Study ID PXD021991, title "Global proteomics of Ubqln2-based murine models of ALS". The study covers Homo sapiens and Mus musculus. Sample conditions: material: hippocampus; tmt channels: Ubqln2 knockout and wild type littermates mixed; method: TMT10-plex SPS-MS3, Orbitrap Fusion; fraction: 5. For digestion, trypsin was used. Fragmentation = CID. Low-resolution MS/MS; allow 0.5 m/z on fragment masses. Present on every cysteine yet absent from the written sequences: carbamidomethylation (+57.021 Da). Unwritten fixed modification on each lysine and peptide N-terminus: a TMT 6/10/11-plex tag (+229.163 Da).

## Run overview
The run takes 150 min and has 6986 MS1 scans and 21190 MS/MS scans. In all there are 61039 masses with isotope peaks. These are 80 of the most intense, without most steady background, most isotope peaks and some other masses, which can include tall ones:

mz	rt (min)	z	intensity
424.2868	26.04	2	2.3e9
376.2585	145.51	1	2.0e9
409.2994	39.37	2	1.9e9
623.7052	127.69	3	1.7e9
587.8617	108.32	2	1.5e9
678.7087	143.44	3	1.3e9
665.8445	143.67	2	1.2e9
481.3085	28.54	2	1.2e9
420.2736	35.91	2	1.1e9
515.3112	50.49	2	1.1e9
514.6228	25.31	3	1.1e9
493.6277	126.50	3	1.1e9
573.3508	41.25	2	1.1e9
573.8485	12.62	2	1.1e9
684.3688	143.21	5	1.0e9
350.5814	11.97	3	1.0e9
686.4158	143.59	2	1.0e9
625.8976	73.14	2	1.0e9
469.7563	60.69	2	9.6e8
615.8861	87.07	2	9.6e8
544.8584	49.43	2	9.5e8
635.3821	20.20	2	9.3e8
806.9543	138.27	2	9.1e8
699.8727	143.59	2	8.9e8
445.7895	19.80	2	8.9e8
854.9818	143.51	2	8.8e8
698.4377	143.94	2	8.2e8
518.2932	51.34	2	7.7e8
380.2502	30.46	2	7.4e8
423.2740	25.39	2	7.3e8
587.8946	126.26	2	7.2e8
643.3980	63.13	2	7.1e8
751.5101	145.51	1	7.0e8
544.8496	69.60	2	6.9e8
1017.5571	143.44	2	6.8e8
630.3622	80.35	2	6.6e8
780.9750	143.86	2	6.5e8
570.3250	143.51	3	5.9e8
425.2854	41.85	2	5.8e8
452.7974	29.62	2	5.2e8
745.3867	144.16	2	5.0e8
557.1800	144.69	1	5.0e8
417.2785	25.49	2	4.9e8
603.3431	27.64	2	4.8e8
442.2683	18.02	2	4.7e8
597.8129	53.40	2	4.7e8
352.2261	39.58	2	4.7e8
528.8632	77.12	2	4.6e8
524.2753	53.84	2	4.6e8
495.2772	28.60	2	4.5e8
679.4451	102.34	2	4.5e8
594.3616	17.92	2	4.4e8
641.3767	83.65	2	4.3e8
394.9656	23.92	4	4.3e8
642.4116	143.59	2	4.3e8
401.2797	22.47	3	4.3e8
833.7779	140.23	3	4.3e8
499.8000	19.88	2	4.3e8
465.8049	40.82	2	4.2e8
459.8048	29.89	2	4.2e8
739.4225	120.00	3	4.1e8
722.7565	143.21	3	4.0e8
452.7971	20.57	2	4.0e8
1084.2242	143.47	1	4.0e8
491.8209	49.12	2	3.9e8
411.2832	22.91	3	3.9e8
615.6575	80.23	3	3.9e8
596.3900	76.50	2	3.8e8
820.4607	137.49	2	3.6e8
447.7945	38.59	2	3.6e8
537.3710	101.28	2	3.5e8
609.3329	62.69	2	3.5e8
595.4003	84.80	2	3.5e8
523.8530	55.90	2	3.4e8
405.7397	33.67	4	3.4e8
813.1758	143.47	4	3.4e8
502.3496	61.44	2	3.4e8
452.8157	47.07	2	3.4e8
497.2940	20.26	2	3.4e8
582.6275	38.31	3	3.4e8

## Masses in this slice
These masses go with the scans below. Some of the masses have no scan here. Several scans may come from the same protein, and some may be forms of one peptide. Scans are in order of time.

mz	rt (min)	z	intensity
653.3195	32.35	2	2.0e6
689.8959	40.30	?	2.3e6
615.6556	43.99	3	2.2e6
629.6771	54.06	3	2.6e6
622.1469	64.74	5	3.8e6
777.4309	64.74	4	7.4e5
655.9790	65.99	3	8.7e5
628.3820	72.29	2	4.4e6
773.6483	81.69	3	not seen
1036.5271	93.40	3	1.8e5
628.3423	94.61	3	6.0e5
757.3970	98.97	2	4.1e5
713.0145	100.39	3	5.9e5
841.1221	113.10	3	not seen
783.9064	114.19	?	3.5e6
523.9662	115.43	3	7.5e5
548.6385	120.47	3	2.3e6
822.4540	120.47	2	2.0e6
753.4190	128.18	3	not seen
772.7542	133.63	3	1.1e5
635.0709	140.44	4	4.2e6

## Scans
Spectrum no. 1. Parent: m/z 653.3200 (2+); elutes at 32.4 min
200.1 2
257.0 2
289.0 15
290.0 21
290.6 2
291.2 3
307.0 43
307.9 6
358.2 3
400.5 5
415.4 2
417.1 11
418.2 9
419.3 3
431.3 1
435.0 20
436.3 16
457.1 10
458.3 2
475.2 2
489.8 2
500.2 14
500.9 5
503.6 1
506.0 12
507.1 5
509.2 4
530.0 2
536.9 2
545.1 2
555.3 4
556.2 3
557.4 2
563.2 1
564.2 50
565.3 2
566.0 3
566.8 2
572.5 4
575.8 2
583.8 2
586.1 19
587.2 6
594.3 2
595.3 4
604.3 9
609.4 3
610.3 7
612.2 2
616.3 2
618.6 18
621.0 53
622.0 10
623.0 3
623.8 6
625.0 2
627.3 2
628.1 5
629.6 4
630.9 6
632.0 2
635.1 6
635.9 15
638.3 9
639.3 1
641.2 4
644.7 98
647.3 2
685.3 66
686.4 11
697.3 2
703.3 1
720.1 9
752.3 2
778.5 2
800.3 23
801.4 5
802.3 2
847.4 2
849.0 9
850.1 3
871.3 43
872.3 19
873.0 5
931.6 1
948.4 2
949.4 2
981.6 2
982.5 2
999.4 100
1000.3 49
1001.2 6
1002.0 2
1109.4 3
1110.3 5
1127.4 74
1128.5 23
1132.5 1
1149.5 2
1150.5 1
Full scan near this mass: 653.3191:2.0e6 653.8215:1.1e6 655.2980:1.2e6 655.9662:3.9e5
Plausible peptides:
- QVEVDAQQC: 99%
From: Ras-related protein Rap-1b (Rap1b, Q99JI6) (or a close relative)
Annotated peaks:
999.4	b7
1127.4	b8
685.3	b4
621.0	y5
1000.3	b7 isotope
871.3	b6
307.0	y2
1128.5	b8 isotope
800.3	b5
290.0	y2-NH3
435.0	y3
872.3	b6 isotope
586.1	b3
289.0	y2-H2O
506.0	y4
686.4	b4 isotope
622.0	y5 isotope
457.1	b2
720.1	y6
849.0	y7
587.2	b3 isotope
507.1	y4 isotope
801.4	b5 isotope
1109.4	b8-H2O
358.2	b1
850.1	y7 isotope

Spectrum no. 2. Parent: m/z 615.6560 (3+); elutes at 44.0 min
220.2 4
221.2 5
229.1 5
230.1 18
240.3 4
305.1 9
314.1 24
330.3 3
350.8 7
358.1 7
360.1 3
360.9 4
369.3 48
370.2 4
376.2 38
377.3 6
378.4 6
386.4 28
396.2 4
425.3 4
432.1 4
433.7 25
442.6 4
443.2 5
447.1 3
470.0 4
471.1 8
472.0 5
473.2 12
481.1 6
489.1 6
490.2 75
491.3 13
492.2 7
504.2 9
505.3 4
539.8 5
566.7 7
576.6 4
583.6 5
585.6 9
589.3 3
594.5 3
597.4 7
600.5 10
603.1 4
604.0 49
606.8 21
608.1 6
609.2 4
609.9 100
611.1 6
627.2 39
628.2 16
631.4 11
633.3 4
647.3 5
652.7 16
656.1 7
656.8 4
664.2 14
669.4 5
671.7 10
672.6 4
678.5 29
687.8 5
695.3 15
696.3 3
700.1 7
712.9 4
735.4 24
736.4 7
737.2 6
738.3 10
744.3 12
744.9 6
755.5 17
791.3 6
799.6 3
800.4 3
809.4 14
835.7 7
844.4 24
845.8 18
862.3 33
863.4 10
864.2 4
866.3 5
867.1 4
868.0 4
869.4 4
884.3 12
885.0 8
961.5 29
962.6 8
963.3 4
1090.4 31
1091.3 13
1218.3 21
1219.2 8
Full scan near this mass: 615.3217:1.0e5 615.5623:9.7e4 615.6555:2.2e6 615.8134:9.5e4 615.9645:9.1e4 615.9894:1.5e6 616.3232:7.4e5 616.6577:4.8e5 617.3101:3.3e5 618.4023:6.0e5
Plausible peptides:
- QLCCAVEQHNK: 99%
From: GRIP and coiled-coil domain-containing protein 2 (Gcc2, Q8CHG3)
Annotated peaks:
490.2	y2
627.2	y3
376.2	y1
862.3	b5
1090.4	b7
961.5	b6
433.7	y5-H2O^2
735.4	b10^2 or y10-H2O^2
314.1	y3^2
628.2	y3 isotope
491.3	y2 isotope
1091.3	b7 isotope
744.3	y10^2
473.2	y2-NH3
884.3	y5
631.4	b3
738.3	y4-NH3
863.4	b5 isotope
962.6	b6 isotope
471.1	b2
358.1	b1
791.3	b4
481.1	b6^2
377.3	y1 isotope
687.8	y9^2

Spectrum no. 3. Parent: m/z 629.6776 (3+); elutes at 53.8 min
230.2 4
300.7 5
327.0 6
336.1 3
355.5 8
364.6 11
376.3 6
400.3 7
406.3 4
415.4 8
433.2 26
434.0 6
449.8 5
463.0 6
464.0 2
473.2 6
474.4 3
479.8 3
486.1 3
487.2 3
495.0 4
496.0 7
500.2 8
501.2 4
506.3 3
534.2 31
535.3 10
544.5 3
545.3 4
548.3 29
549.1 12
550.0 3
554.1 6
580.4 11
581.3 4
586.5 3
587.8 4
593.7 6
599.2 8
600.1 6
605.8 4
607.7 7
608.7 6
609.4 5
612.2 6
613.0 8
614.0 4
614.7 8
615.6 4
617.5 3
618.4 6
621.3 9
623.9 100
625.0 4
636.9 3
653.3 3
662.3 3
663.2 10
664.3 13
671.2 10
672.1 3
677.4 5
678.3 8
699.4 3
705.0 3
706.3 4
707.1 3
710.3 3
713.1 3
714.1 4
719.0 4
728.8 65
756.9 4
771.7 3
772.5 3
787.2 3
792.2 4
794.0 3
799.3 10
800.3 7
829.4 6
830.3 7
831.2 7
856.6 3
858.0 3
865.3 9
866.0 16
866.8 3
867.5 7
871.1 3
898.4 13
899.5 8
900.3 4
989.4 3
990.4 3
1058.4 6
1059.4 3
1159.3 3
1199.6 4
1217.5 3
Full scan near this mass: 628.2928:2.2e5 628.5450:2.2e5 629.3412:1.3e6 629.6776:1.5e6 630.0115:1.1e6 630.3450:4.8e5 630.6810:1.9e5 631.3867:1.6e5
Plausible peptides:
- AAGAVEAVCTGHTGK: 99%
From: Serine/threonine-protein phosphatase 6 regulatory subunit 2 (Ppp6r2, Q8R3Q2)
Annotated peaks:
623.9	p-H2O^3
534.2	y3
433.2	y2
898.4	b8
580.4	y9^2 or b10^2
364.6	y5^2 or b6^2
799.3	b7
535.3	y3 isotope
671.2	y4
415.4	y6^2
599.2	b5
500.2	b4
899.5	b8 isotope
800.3	b7 isotope
1058.4	b9
829.4	y6
434.0	y2 isotope
672.1	y4 isotope
1059.4	b9 isotope
989.4	y7
653.3	y4-H2O

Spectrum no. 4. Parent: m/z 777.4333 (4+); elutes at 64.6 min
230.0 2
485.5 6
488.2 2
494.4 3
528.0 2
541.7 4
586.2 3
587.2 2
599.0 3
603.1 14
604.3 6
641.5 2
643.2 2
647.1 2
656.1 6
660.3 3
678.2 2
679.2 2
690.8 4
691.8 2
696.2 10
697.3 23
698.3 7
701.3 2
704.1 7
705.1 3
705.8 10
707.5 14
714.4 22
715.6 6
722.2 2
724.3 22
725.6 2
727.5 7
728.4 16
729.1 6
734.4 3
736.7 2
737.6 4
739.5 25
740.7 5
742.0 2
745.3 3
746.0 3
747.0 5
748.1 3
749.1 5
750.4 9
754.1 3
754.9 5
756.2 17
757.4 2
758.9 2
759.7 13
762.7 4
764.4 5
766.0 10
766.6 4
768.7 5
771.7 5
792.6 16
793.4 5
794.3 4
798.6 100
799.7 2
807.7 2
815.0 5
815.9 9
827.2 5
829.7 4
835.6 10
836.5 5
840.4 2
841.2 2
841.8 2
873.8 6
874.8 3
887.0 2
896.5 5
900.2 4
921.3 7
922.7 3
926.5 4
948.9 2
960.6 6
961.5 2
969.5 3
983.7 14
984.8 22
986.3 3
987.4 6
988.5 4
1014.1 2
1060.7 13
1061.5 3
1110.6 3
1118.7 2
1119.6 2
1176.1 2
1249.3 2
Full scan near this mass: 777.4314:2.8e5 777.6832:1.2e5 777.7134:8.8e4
Plausible peptides:
- EEDCHSPTSKPPKPDQPLK: 98%
From: Eukaryotic translation initiation factor 4B (Eif4b, Q8BGD9)
Annotated peaks:
798.6	b15^3
739.5	y9^2
714.4	y4
707.5	y13^3
1060.7	y13^2
987.4	b6
715.6	y4 isotope
926.5	y6
900.2	b5
988.5	b6 isotope
745.3	b4-H2O
488.2	b2

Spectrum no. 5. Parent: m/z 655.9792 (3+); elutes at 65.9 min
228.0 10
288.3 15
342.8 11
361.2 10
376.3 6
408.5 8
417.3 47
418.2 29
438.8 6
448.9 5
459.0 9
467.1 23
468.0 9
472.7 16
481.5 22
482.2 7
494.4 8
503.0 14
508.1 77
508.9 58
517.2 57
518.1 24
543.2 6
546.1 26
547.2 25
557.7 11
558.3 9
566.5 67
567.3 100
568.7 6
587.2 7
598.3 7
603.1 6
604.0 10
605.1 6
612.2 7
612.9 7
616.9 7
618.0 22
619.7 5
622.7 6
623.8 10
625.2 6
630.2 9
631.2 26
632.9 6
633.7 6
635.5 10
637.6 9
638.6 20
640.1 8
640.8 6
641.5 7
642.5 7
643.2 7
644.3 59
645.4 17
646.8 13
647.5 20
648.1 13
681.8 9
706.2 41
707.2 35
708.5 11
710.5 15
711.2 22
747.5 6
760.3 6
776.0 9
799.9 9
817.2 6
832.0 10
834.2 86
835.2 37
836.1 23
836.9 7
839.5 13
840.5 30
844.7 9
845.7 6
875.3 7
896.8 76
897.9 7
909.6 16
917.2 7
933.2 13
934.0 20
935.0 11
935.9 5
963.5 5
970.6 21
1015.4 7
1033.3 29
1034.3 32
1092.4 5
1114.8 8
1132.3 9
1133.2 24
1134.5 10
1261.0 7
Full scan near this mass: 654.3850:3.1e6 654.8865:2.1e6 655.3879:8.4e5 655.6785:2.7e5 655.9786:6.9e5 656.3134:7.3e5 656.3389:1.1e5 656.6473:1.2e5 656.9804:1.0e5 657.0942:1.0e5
Plausible peptides:
- CLQEDSAVQCEELR: 99%
From: GRIP and coiled-coil domain-containing protein 2 (Gcc2, Q8CHG3)
Annotated peaks:
834.2	y6
508.1	b7-H2O^2
896.8	b13^2
566.5	b8^2
517.2	b7^2
417.3	y3
706.2	y5
835.2	y6 isotope
1033.3	b7
631.2	b3
546.1	y4 or y9^2
467.1	y7^2
711.2	b10^2
503.0	b2 or y8^2
933.2	y7
557.7	b8-H2O^2
604.0	y10^2
1132.3	b8
875.3	b5
1015.4	b7-H2O
817.2	y6-NH3
760.3	b4

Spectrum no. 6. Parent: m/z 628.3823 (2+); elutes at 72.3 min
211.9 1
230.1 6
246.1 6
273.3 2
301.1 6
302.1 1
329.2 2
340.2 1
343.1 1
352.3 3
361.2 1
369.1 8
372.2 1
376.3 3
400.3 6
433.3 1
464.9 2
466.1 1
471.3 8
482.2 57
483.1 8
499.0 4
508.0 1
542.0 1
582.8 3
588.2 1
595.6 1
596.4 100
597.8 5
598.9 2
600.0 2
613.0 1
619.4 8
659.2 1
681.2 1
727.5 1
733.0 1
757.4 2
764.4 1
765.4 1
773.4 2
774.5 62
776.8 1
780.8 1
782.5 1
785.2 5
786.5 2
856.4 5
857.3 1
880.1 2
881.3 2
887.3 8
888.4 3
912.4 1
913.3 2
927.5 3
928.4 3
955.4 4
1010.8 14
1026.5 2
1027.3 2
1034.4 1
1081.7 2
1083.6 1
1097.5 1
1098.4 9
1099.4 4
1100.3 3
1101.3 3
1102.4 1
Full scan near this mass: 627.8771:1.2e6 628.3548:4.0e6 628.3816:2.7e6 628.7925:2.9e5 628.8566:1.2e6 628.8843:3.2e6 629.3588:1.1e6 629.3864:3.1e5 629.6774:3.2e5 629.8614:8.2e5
Plausible peptides:
- AVAPLTVEAR: 90%
From: Serine/threonine-protein kinase WNK3 (Wnk3, Q80XP9)
Annotated peaks:
1010.8	b8
619.4	p-H2O^2
471.3	b3
400.3	b2
301.1	b1
246.1	y2
856.4	y8
955.4	y9
881.3	b7
857.3	y8 isotope

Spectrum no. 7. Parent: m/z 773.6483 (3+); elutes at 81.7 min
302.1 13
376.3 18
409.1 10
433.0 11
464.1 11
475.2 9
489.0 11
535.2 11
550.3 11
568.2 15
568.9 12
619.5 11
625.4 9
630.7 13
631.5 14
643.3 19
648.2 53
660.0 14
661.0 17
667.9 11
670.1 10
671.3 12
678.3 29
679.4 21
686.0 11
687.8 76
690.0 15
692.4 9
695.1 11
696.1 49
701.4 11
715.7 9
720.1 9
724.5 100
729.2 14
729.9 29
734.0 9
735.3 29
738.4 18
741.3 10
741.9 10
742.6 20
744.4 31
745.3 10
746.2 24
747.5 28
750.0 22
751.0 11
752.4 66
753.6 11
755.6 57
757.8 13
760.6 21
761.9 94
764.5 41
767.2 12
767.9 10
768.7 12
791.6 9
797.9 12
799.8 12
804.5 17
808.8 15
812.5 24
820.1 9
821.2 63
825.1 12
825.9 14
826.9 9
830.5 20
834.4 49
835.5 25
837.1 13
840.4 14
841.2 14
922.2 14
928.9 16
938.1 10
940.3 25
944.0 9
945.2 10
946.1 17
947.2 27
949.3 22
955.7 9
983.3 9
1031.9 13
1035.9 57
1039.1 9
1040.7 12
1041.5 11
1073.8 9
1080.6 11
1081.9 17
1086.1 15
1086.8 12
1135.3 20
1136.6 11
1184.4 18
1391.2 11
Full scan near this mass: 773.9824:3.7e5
Plausible peptides:
- YAALSVDGEDEDEGDDCTE: 90%
From: Eukaryotic translation initiation factor 4B (Eif4b, Q8BGD9)
Annotated peaks:
1035.9	b17^2
648.2	b4
696.1	y6
834.4	b6
735.3	b5
835.5	b6 isotope
940.3	y8
812.5	b13^2
949.3	b7
1135.3	b9
1184.4	y10
568.2	b9^2
825.1	y7
535.2	b3
464.1	b2
409.1	y3
955.7	b16^2

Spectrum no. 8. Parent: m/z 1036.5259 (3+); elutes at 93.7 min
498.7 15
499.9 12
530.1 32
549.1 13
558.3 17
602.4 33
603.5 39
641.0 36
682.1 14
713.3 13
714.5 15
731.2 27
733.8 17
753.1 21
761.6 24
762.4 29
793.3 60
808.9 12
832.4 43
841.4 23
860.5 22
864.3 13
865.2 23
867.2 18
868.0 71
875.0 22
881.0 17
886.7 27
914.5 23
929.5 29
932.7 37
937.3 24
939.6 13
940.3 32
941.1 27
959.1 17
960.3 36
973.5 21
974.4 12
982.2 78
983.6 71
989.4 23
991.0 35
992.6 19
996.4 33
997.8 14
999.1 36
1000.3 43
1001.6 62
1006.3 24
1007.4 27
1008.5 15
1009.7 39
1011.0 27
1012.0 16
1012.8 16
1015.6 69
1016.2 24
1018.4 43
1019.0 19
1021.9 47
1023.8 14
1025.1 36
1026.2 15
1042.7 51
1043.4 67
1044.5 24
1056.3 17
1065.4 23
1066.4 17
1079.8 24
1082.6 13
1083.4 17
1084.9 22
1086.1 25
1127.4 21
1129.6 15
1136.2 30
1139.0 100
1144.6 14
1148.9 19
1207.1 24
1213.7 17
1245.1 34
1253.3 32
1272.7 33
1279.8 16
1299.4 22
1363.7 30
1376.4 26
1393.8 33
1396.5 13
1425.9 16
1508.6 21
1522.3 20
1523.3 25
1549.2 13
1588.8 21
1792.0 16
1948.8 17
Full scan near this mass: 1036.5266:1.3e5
Plausible peptides:
- ITNHEDGSPVNEPNETTPLTEPEK selected as M+1: 95%
From: Neural cell adhesion molecule 2 (Ncam2, O35136)
Annotated peaks:
793.3	y12^2
1042.7	y7
832.4	y5
1393.8	b11
602.4	y3
996.4	b7
1253.3	b21^2
914.5	y14^2
1084.9	y18^2
973.5	b16-H2O^2
753.1	b12-H2O^2
1083.4	b8
1056.3	y17^2
558.3	b3
1279.8	b10
1012.8	y16^2
498.7	b7^2
714.5	y4-NH3
939.6	b6

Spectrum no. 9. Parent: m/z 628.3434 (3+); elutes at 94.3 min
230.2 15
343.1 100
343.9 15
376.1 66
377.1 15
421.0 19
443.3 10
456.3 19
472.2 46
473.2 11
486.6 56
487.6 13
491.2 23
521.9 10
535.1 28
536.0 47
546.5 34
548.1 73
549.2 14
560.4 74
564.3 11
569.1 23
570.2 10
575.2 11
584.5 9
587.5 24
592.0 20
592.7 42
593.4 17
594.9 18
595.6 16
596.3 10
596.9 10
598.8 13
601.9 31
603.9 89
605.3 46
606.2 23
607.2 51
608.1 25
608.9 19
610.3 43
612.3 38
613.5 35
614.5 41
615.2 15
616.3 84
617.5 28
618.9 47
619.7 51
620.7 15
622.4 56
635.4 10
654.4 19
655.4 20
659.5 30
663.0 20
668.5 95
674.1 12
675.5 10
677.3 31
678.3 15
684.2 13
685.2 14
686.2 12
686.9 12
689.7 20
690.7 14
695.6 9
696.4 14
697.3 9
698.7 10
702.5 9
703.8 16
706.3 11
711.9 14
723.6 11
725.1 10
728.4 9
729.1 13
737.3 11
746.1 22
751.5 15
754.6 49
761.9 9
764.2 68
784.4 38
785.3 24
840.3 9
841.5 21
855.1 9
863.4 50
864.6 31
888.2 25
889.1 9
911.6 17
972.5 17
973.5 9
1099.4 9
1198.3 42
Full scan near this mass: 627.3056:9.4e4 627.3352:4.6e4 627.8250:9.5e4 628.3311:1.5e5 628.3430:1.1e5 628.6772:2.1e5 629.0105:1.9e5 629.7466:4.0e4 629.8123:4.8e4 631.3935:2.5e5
Plausible peptides:
- RAIDGVMFSEGDK: 99%
From: Neural cell adhesion molecule 2 (Ncam2, O35136)
Annotated peaks:
343.1	b4^2
668.5	b10^2
603.9	b9^2
560.4	b8^2
548.1	y3
764.2	y5
376.1	y1
622.4	p-H2O^3
486.6	b7^2
754.6	b12^2
1198.3	y9
677.3	y4
491.2	y2
841.5	b6
456.3	y6^2
421.0	b6^2
972.5	b7
678.3	y4 isotope
377.1	y1 isotope
549.2	y3 isotope
685.2	b4
973.5	b7 isotope

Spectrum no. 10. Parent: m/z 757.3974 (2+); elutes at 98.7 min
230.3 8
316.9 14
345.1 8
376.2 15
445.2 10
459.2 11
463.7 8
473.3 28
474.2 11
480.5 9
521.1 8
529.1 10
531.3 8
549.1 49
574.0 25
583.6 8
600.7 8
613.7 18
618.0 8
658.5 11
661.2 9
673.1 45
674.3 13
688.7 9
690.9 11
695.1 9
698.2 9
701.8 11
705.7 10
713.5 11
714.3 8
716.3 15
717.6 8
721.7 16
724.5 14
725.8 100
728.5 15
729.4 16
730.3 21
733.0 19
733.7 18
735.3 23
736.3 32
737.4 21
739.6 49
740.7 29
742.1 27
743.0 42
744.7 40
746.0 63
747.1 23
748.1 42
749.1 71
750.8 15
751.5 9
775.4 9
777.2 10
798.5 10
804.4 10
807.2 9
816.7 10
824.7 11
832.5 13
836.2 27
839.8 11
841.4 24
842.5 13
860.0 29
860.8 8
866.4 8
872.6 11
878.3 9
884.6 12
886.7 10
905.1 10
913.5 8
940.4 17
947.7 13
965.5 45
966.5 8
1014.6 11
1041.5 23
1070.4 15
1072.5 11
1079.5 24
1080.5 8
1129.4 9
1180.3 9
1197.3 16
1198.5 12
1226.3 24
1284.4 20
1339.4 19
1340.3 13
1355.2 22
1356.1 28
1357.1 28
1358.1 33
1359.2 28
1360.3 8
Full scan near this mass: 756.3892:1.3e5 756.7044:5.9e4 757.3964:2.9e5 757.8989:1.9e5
Plausible peptides:
- SQEVYENFLR: 99%
From: Paired amphipathic helix protein Sin3b (Sin3b, Q62141)
Annotated peaks:
749.1	p-NH3^2
549.1	y4
965.5	b6
673.1	b4
748.1	p-H2O^2
836.2	b5
574.0	b3
841.4	y6
1226.3	b8
1079.5	b7
1339.4	b9
940.4	y7
1197.3	y9
316.9	b1
842.5	y6 isotope
674.3	b4 isotope
1340.3	b9 isotope
1198.5	y9 isotope
445.2	b2
1080.5	b7 isotope
531.3	y4-H2O
966.5	b6 isotope

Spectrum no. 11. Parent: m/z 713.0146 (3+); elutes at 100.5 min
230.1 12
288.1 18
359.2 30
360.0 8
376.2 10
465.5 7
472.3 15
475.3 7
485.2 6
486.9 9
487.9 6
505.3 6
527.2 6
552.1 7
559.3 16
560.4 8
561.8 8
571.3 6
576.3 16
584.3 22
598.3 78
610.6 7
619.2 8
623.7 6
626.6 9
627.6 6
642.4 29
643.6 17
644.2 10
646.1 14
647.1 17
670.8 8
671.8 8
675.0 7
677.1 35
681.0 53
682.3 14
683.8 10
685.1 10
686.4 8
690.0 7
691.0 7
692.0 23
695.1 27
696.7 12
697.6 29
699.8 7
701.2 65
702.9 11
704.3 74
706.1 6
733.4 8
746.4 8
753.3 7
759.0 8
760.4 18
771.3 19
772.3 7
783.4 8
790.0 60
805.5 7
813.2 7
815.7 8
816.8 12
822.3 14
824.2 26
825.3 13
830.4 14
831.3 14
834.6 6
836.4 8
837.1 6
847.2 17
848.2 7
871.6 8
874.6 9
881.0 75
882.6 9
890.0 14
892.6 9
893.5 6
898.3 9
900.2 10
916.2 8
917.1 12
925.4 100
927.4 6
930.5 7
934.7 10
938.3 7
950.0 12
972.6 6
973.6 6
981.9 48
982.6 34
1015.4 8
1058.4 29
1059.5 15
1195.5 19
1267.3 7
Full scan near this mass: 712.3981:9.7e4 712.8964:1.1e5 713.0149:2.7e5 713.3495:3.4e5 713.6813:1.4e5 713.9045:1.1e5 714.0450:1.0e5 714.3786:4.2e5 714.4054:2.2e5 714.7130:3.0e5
Plausible peptides:
- VELAEEDDCSNSSLALR: 90%
From: Serine/threonine-protein kinase WNK3 (Wnk3, Q80XP9)
Annotated peaks:
925.4	b15^2
881.0	b14-H2O^2
790.0	b12^2
981.9	b16^2
359.2	y3
642.4	b4
771.3	b5
288.1	y2
760.4	y7
559.3	y5
472.3	y4
890.0	b14^2
830.4	y8-NH3
683.8	y12^2
561.8	y10^2
360.0	y3 isotope
746.4	b11^2
619.2	y11^2
1015.4	b7
772.3	b5 isotope
753.3	b5-H2O
571.3	b3

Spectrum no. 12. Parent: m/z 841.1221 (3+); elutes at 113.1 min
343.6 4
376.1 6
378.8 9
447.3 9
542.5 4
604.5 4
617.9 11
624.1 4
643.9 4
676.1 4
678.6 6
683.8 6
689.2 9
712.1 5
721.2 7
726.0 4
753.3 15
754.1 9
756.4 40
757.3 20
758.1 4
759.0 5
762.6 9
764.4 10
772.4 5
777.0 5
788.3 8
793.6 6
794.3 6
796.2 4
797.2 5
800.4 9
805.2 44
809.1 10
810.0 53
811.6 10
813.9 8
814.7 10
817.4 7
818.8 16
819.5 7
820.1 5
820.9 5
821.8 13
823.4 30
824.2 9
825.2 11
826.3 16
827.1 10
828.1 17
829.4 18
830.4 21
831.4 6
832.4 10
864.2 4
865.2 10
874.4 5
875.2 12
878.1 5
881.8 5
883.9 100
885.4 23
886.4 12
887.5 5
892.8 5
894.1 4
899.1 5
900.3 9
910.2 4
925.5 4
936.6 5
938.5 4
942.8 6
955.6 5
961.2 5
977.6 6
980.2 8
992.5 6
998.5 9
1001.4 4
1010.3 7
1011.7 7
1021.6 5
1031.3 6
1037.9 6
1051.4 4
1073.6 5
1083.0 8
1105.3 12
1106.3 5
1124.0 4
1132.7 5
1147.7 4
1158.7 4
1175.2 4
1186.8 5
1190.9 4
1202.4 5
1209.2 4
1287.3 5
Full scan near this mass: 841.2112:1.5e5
Plausible peptides:
- NVVGQHLQEMGTIEPPDAK: 99%
From: SUN domain-containing protein 1 (Sun1, Q9D666)
Annotated peaks:
883.9	b14^2
810.0	b13-H2O^2
756.4	y5
885.4	y6
757.3	y5 isotope
829.4	y13^2
818.8	b13^2
753.3	b12-H2O^2
886.4	y6 isotope
617.9	b9^2
447.3	y2
762.6	b12^2
378.8	y5^2
998.5	y7
376.1	y1
977.6	b7

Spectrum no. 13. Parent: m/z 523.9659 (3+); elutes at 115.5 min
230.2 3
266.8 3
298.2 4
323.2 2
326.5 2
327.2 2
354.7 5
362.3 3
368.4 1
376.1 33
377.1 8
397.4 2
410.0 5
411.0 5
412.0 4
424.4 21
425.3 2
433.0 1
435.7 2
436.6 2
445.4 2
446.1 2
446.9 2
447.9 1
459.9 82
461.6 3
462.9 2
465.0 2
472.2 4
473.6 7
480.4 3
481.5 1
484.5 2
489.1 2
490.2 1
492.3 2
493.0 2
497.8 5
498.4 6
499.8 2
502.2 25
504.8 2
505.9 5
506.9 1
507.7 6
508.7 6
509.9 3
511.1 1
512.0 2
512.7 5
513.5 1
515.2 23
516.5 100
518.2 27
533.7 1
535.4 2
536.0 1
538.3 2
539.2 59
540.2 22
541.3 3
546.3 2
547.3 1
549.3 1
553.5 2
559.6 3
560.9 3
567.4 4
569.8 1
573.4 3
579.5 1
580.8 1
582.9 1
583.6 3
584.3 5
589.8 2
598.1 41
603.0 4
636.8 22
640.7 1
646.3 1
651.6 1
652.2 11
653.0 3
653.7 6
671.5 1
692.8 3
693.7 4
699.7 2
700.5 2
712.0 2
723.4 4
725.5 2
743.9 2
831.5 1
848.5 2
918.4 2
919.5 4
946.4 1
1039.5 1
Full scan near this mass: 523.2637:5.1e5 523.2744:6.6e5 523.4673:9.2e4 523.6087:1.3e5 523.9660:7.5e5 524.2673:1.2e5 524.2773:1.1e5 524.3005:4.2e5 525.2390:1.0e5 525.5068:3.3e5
Plausible peptides:
- HEGFFALYK: 98%
From: Brain mitochondrial carrier protein 1 (Slc25a14, Q9Z2B2)
Annotated peaks:
516.5	b7^2
459.9	b6^2
539.2	y2
598.1	b8^2
376.1	y1
518.2	p-H2O^3
540.2	y2 isotope
424.4	b5^2
652.2	y3
377.1	y1 isotope
723.4	y4
362.3	y4^2
653.0	y3 isotope
918.4	b6
435.7	y5^2

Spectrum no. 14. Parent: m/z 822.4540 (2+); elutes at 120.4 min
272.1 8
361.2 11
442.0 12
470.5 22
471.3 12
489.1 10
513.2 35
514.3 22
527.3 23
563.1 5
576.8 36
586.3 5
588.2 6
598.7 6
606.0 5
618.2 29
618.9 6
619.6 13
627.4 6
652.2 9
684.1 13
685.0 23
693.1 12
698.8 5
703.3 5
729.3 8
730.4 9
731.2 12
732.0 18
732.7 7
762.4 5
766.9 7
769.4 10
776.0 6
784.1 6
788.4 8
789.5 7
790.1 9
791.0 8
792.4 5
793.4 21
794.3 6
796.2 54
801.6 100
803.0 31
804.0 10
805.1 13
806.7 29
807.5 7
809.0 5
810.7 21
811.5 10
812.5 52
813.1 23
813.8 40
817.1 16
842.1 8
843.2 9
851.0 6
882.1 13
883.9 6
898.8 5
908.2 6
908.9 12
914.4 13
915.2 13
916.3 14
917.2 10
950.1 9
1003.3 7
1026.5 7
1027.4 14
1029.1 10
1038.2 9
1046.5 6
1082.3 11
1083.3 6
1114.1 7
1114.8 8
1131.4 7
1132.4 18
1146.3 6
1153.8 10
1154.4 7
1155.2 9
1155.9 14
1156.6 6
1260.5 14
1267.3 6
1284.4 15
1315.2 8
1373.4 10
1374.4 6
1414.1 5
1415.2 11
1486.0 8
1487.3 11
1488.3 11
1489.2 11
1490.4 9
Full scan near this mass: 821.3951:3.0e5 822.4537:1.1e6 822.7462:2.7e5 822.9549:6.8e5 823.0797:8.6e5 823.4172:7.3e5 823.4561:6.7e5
Plausible peptides:
- MQELALSEGALPR: 90%
From: DnaJ heat shock protein family (Hsp40) member C13 (Dnajc13, D4AFX7)
Annotated peaks:
813.8	p-H2O^2
513.2	y5
618.2	b3
731.2	b4
361.2	b1
489.1	b2
272.1	y2
729.3	y7
1026.5	y10
1131.4	b8
703.3	a4

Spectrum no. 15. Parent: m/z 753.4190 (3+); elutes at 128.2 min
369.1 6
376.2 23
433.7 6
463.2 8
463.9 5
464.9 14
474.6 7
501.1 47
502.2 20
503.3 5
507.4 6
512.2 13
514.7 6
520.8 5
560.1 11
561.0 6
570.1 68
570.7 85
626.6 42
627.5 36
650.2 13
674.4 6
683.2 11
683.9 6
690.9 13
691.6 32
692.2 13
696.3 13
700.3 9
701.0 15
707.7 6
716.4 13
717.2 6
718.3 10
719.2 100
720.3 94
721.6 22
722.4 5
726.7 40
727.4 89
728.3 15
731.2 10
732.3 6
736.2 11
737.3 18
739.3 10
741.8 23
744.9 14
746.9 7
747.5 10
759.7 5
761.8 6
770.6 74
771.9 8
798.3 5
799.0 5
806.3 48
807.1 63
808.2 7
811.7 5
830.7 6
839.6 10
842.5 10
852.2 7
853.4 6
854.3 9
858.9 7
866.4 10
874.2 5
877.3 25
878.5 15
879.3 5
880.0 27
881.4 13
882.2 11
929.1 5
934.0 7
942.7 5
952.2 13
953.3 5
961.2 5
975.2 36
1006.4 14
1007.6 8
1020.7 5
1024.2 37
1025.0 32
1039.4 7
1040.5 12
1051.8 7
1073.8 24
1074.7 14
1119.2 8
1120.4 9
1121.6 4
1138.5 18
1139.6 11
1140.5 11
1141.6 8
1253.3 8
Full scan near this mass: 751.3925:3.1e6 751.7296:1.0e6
Plausible peptides:
- ATVPLQSNVIEASPDMK: 99%
From: DnaJ heat shock protein family (Hsp40) member C13 (Dnajc13, D4AFX7)
Annotated peaks:
719.2	y4
727.4	b12^2
570.7	b9^2
770.6	b13^2
806.3	y5
501.1	b3
626.6	b10^2
691.6	b11^2
877.3	y6
376.2	y1
502.2	b3 isotope
878.5	y6 isotope
1006.4	y7
1040.5	b8
560.1	y8^2
747.5	p-H2O^3
1007.6	y7 isotope
520.8	b8^2
929.1	y15^2

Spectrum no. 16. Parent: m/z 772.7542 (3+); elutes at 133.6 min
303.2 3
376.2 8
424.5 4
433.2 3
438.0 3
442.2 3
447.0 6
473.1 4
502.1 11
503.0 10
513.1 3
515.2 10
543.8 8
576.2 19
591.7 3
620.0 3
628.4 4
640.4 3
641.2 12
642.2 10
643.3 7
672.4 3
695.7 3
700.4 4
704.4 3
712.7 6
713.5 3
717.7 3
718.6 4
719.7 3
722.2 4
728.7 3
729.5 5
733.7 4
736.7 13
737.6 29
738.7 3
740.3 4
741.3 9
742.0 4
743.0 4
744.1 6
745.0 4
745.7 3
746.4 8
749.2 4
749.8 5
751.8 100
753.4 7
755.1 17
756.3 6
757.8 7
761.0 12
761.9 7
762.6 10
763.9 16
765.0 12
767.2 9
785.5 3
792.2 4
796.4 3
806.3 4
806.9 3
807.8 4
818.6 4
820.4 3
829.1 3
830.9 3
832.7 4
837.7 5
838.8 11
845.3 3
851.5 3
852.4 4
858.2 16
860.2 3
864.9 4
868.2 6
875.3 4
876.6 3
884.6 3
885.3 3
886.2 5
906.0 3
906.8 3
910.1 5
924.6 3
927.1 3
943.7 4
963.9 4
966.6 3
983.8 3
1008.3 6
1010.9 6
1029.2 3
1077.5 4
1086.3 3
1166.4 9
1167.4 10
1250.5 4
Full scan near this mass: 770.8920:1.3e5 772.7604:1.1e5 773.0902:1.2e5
Plausible peptides:
- VLAQPHQM(ox)PWQLPLEQR: 98%
From: RIMS-binding protein 2 (Rimbp2, Q80U40)
Annotated peaks:
576.2	b8^2
755.1	y6
858.2	b6-NH3
641.2	b4
838.8	y13^2
502.1	b7^2
1166.4	y9
756.3	y6 isotope
875.3	b6
513.1	b3

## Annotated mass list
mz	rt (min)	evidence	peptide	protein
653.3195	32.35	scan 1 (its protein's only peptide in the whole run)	QVEVDAQQC	Rap1b (or a close relative) (rests on one peptide)
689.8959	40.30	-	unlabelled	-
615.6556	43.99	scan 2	QLCCAVEQHNK	Gcc2
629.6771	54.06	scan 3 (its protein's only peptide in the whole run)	AAGAVEAVCTGHTGK	Ppp6r2 (rests on one peptide)
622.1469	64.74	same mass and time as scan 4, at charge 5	EEDCHSPTSKPPKPDQPLK	Eif4b
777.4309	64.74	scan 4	EEDCHSPTSKPPKPDQPLK	Eif4b
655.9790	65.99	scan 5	CLQEDSAVQCEELR	Gcc2
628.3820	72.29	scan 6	AVAPLTVEAR	Wnk3
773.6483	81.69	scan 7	YAALSVDGEDEDEGDDCTE	Eif4b
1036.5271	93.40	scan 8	ITNHEDGSPVNEPNETTPLTEPEK selected as M+1	Ncam2
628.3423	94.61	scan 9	RAIDGVMFSEGDK	Ncam2
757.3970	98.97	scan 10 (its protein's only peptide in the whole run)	SQEVYENFLR	Sin3b (rests on one peptide)
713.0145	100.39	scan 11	VELAEEDDCSNSSLALR	Wnk3
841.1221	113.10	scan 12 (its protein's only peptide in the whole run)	NVVGQHLQEMGTIEPPDAK	Sun1 (rests on one peptide)
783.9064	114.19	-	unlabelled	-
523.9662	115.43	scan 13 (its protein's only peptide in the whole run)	HEGFFALYK	Slc25a14 (rests on one peptide)
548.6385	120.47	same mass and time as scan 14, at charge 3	MQELALSEGALPR	Dnajc13
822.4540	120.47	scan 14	MQELALSEGALPR	Dnajc13
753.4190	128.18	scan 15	ATVPLQSNVIEASPDMK	Dnajc13
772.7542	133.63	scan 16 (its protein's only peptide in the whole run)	VLAQPHQM(ox)PWQLPLEQR	Rimbp2 (rests on one peptide)
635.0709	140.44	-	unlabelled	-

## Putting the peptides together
- Scans 2 and 5: 2 peptides of GRIP and coiled-coil domain-containing protein 2 (Gcc2, Q8CHG3). These scans cover residues 409-419 and 808-821 of its 1680 residues.
- Scans 4 and 7: 2 peptides of Eukaryotic translation initiation factor 4B (Eif4b, Q8BGD9). These scans cover residues 454-472 and 593-611 of its 611 residues.
- Scans 6 and 11: 2 peptides of Serine/threonine-protein kinase WNK3 (Wnk3, Q80XP9). These scans cover residues 29-38 and 412-428 of its 1757 residues.
- Scans 8 and 9: 2 peptides of Neural cell adhesion molecule 2 (Ncam2, O35136). These scans cover residues 336-348 and 779-802 of its 837 residues.
- Scans 14 and 15: 2 peptides of DnaJ heat shock protein family (Hsp40) member C13 (Dnajc13, D4AFX7). These scans cover residues 600-612 and 958-974 of its 2248 residues.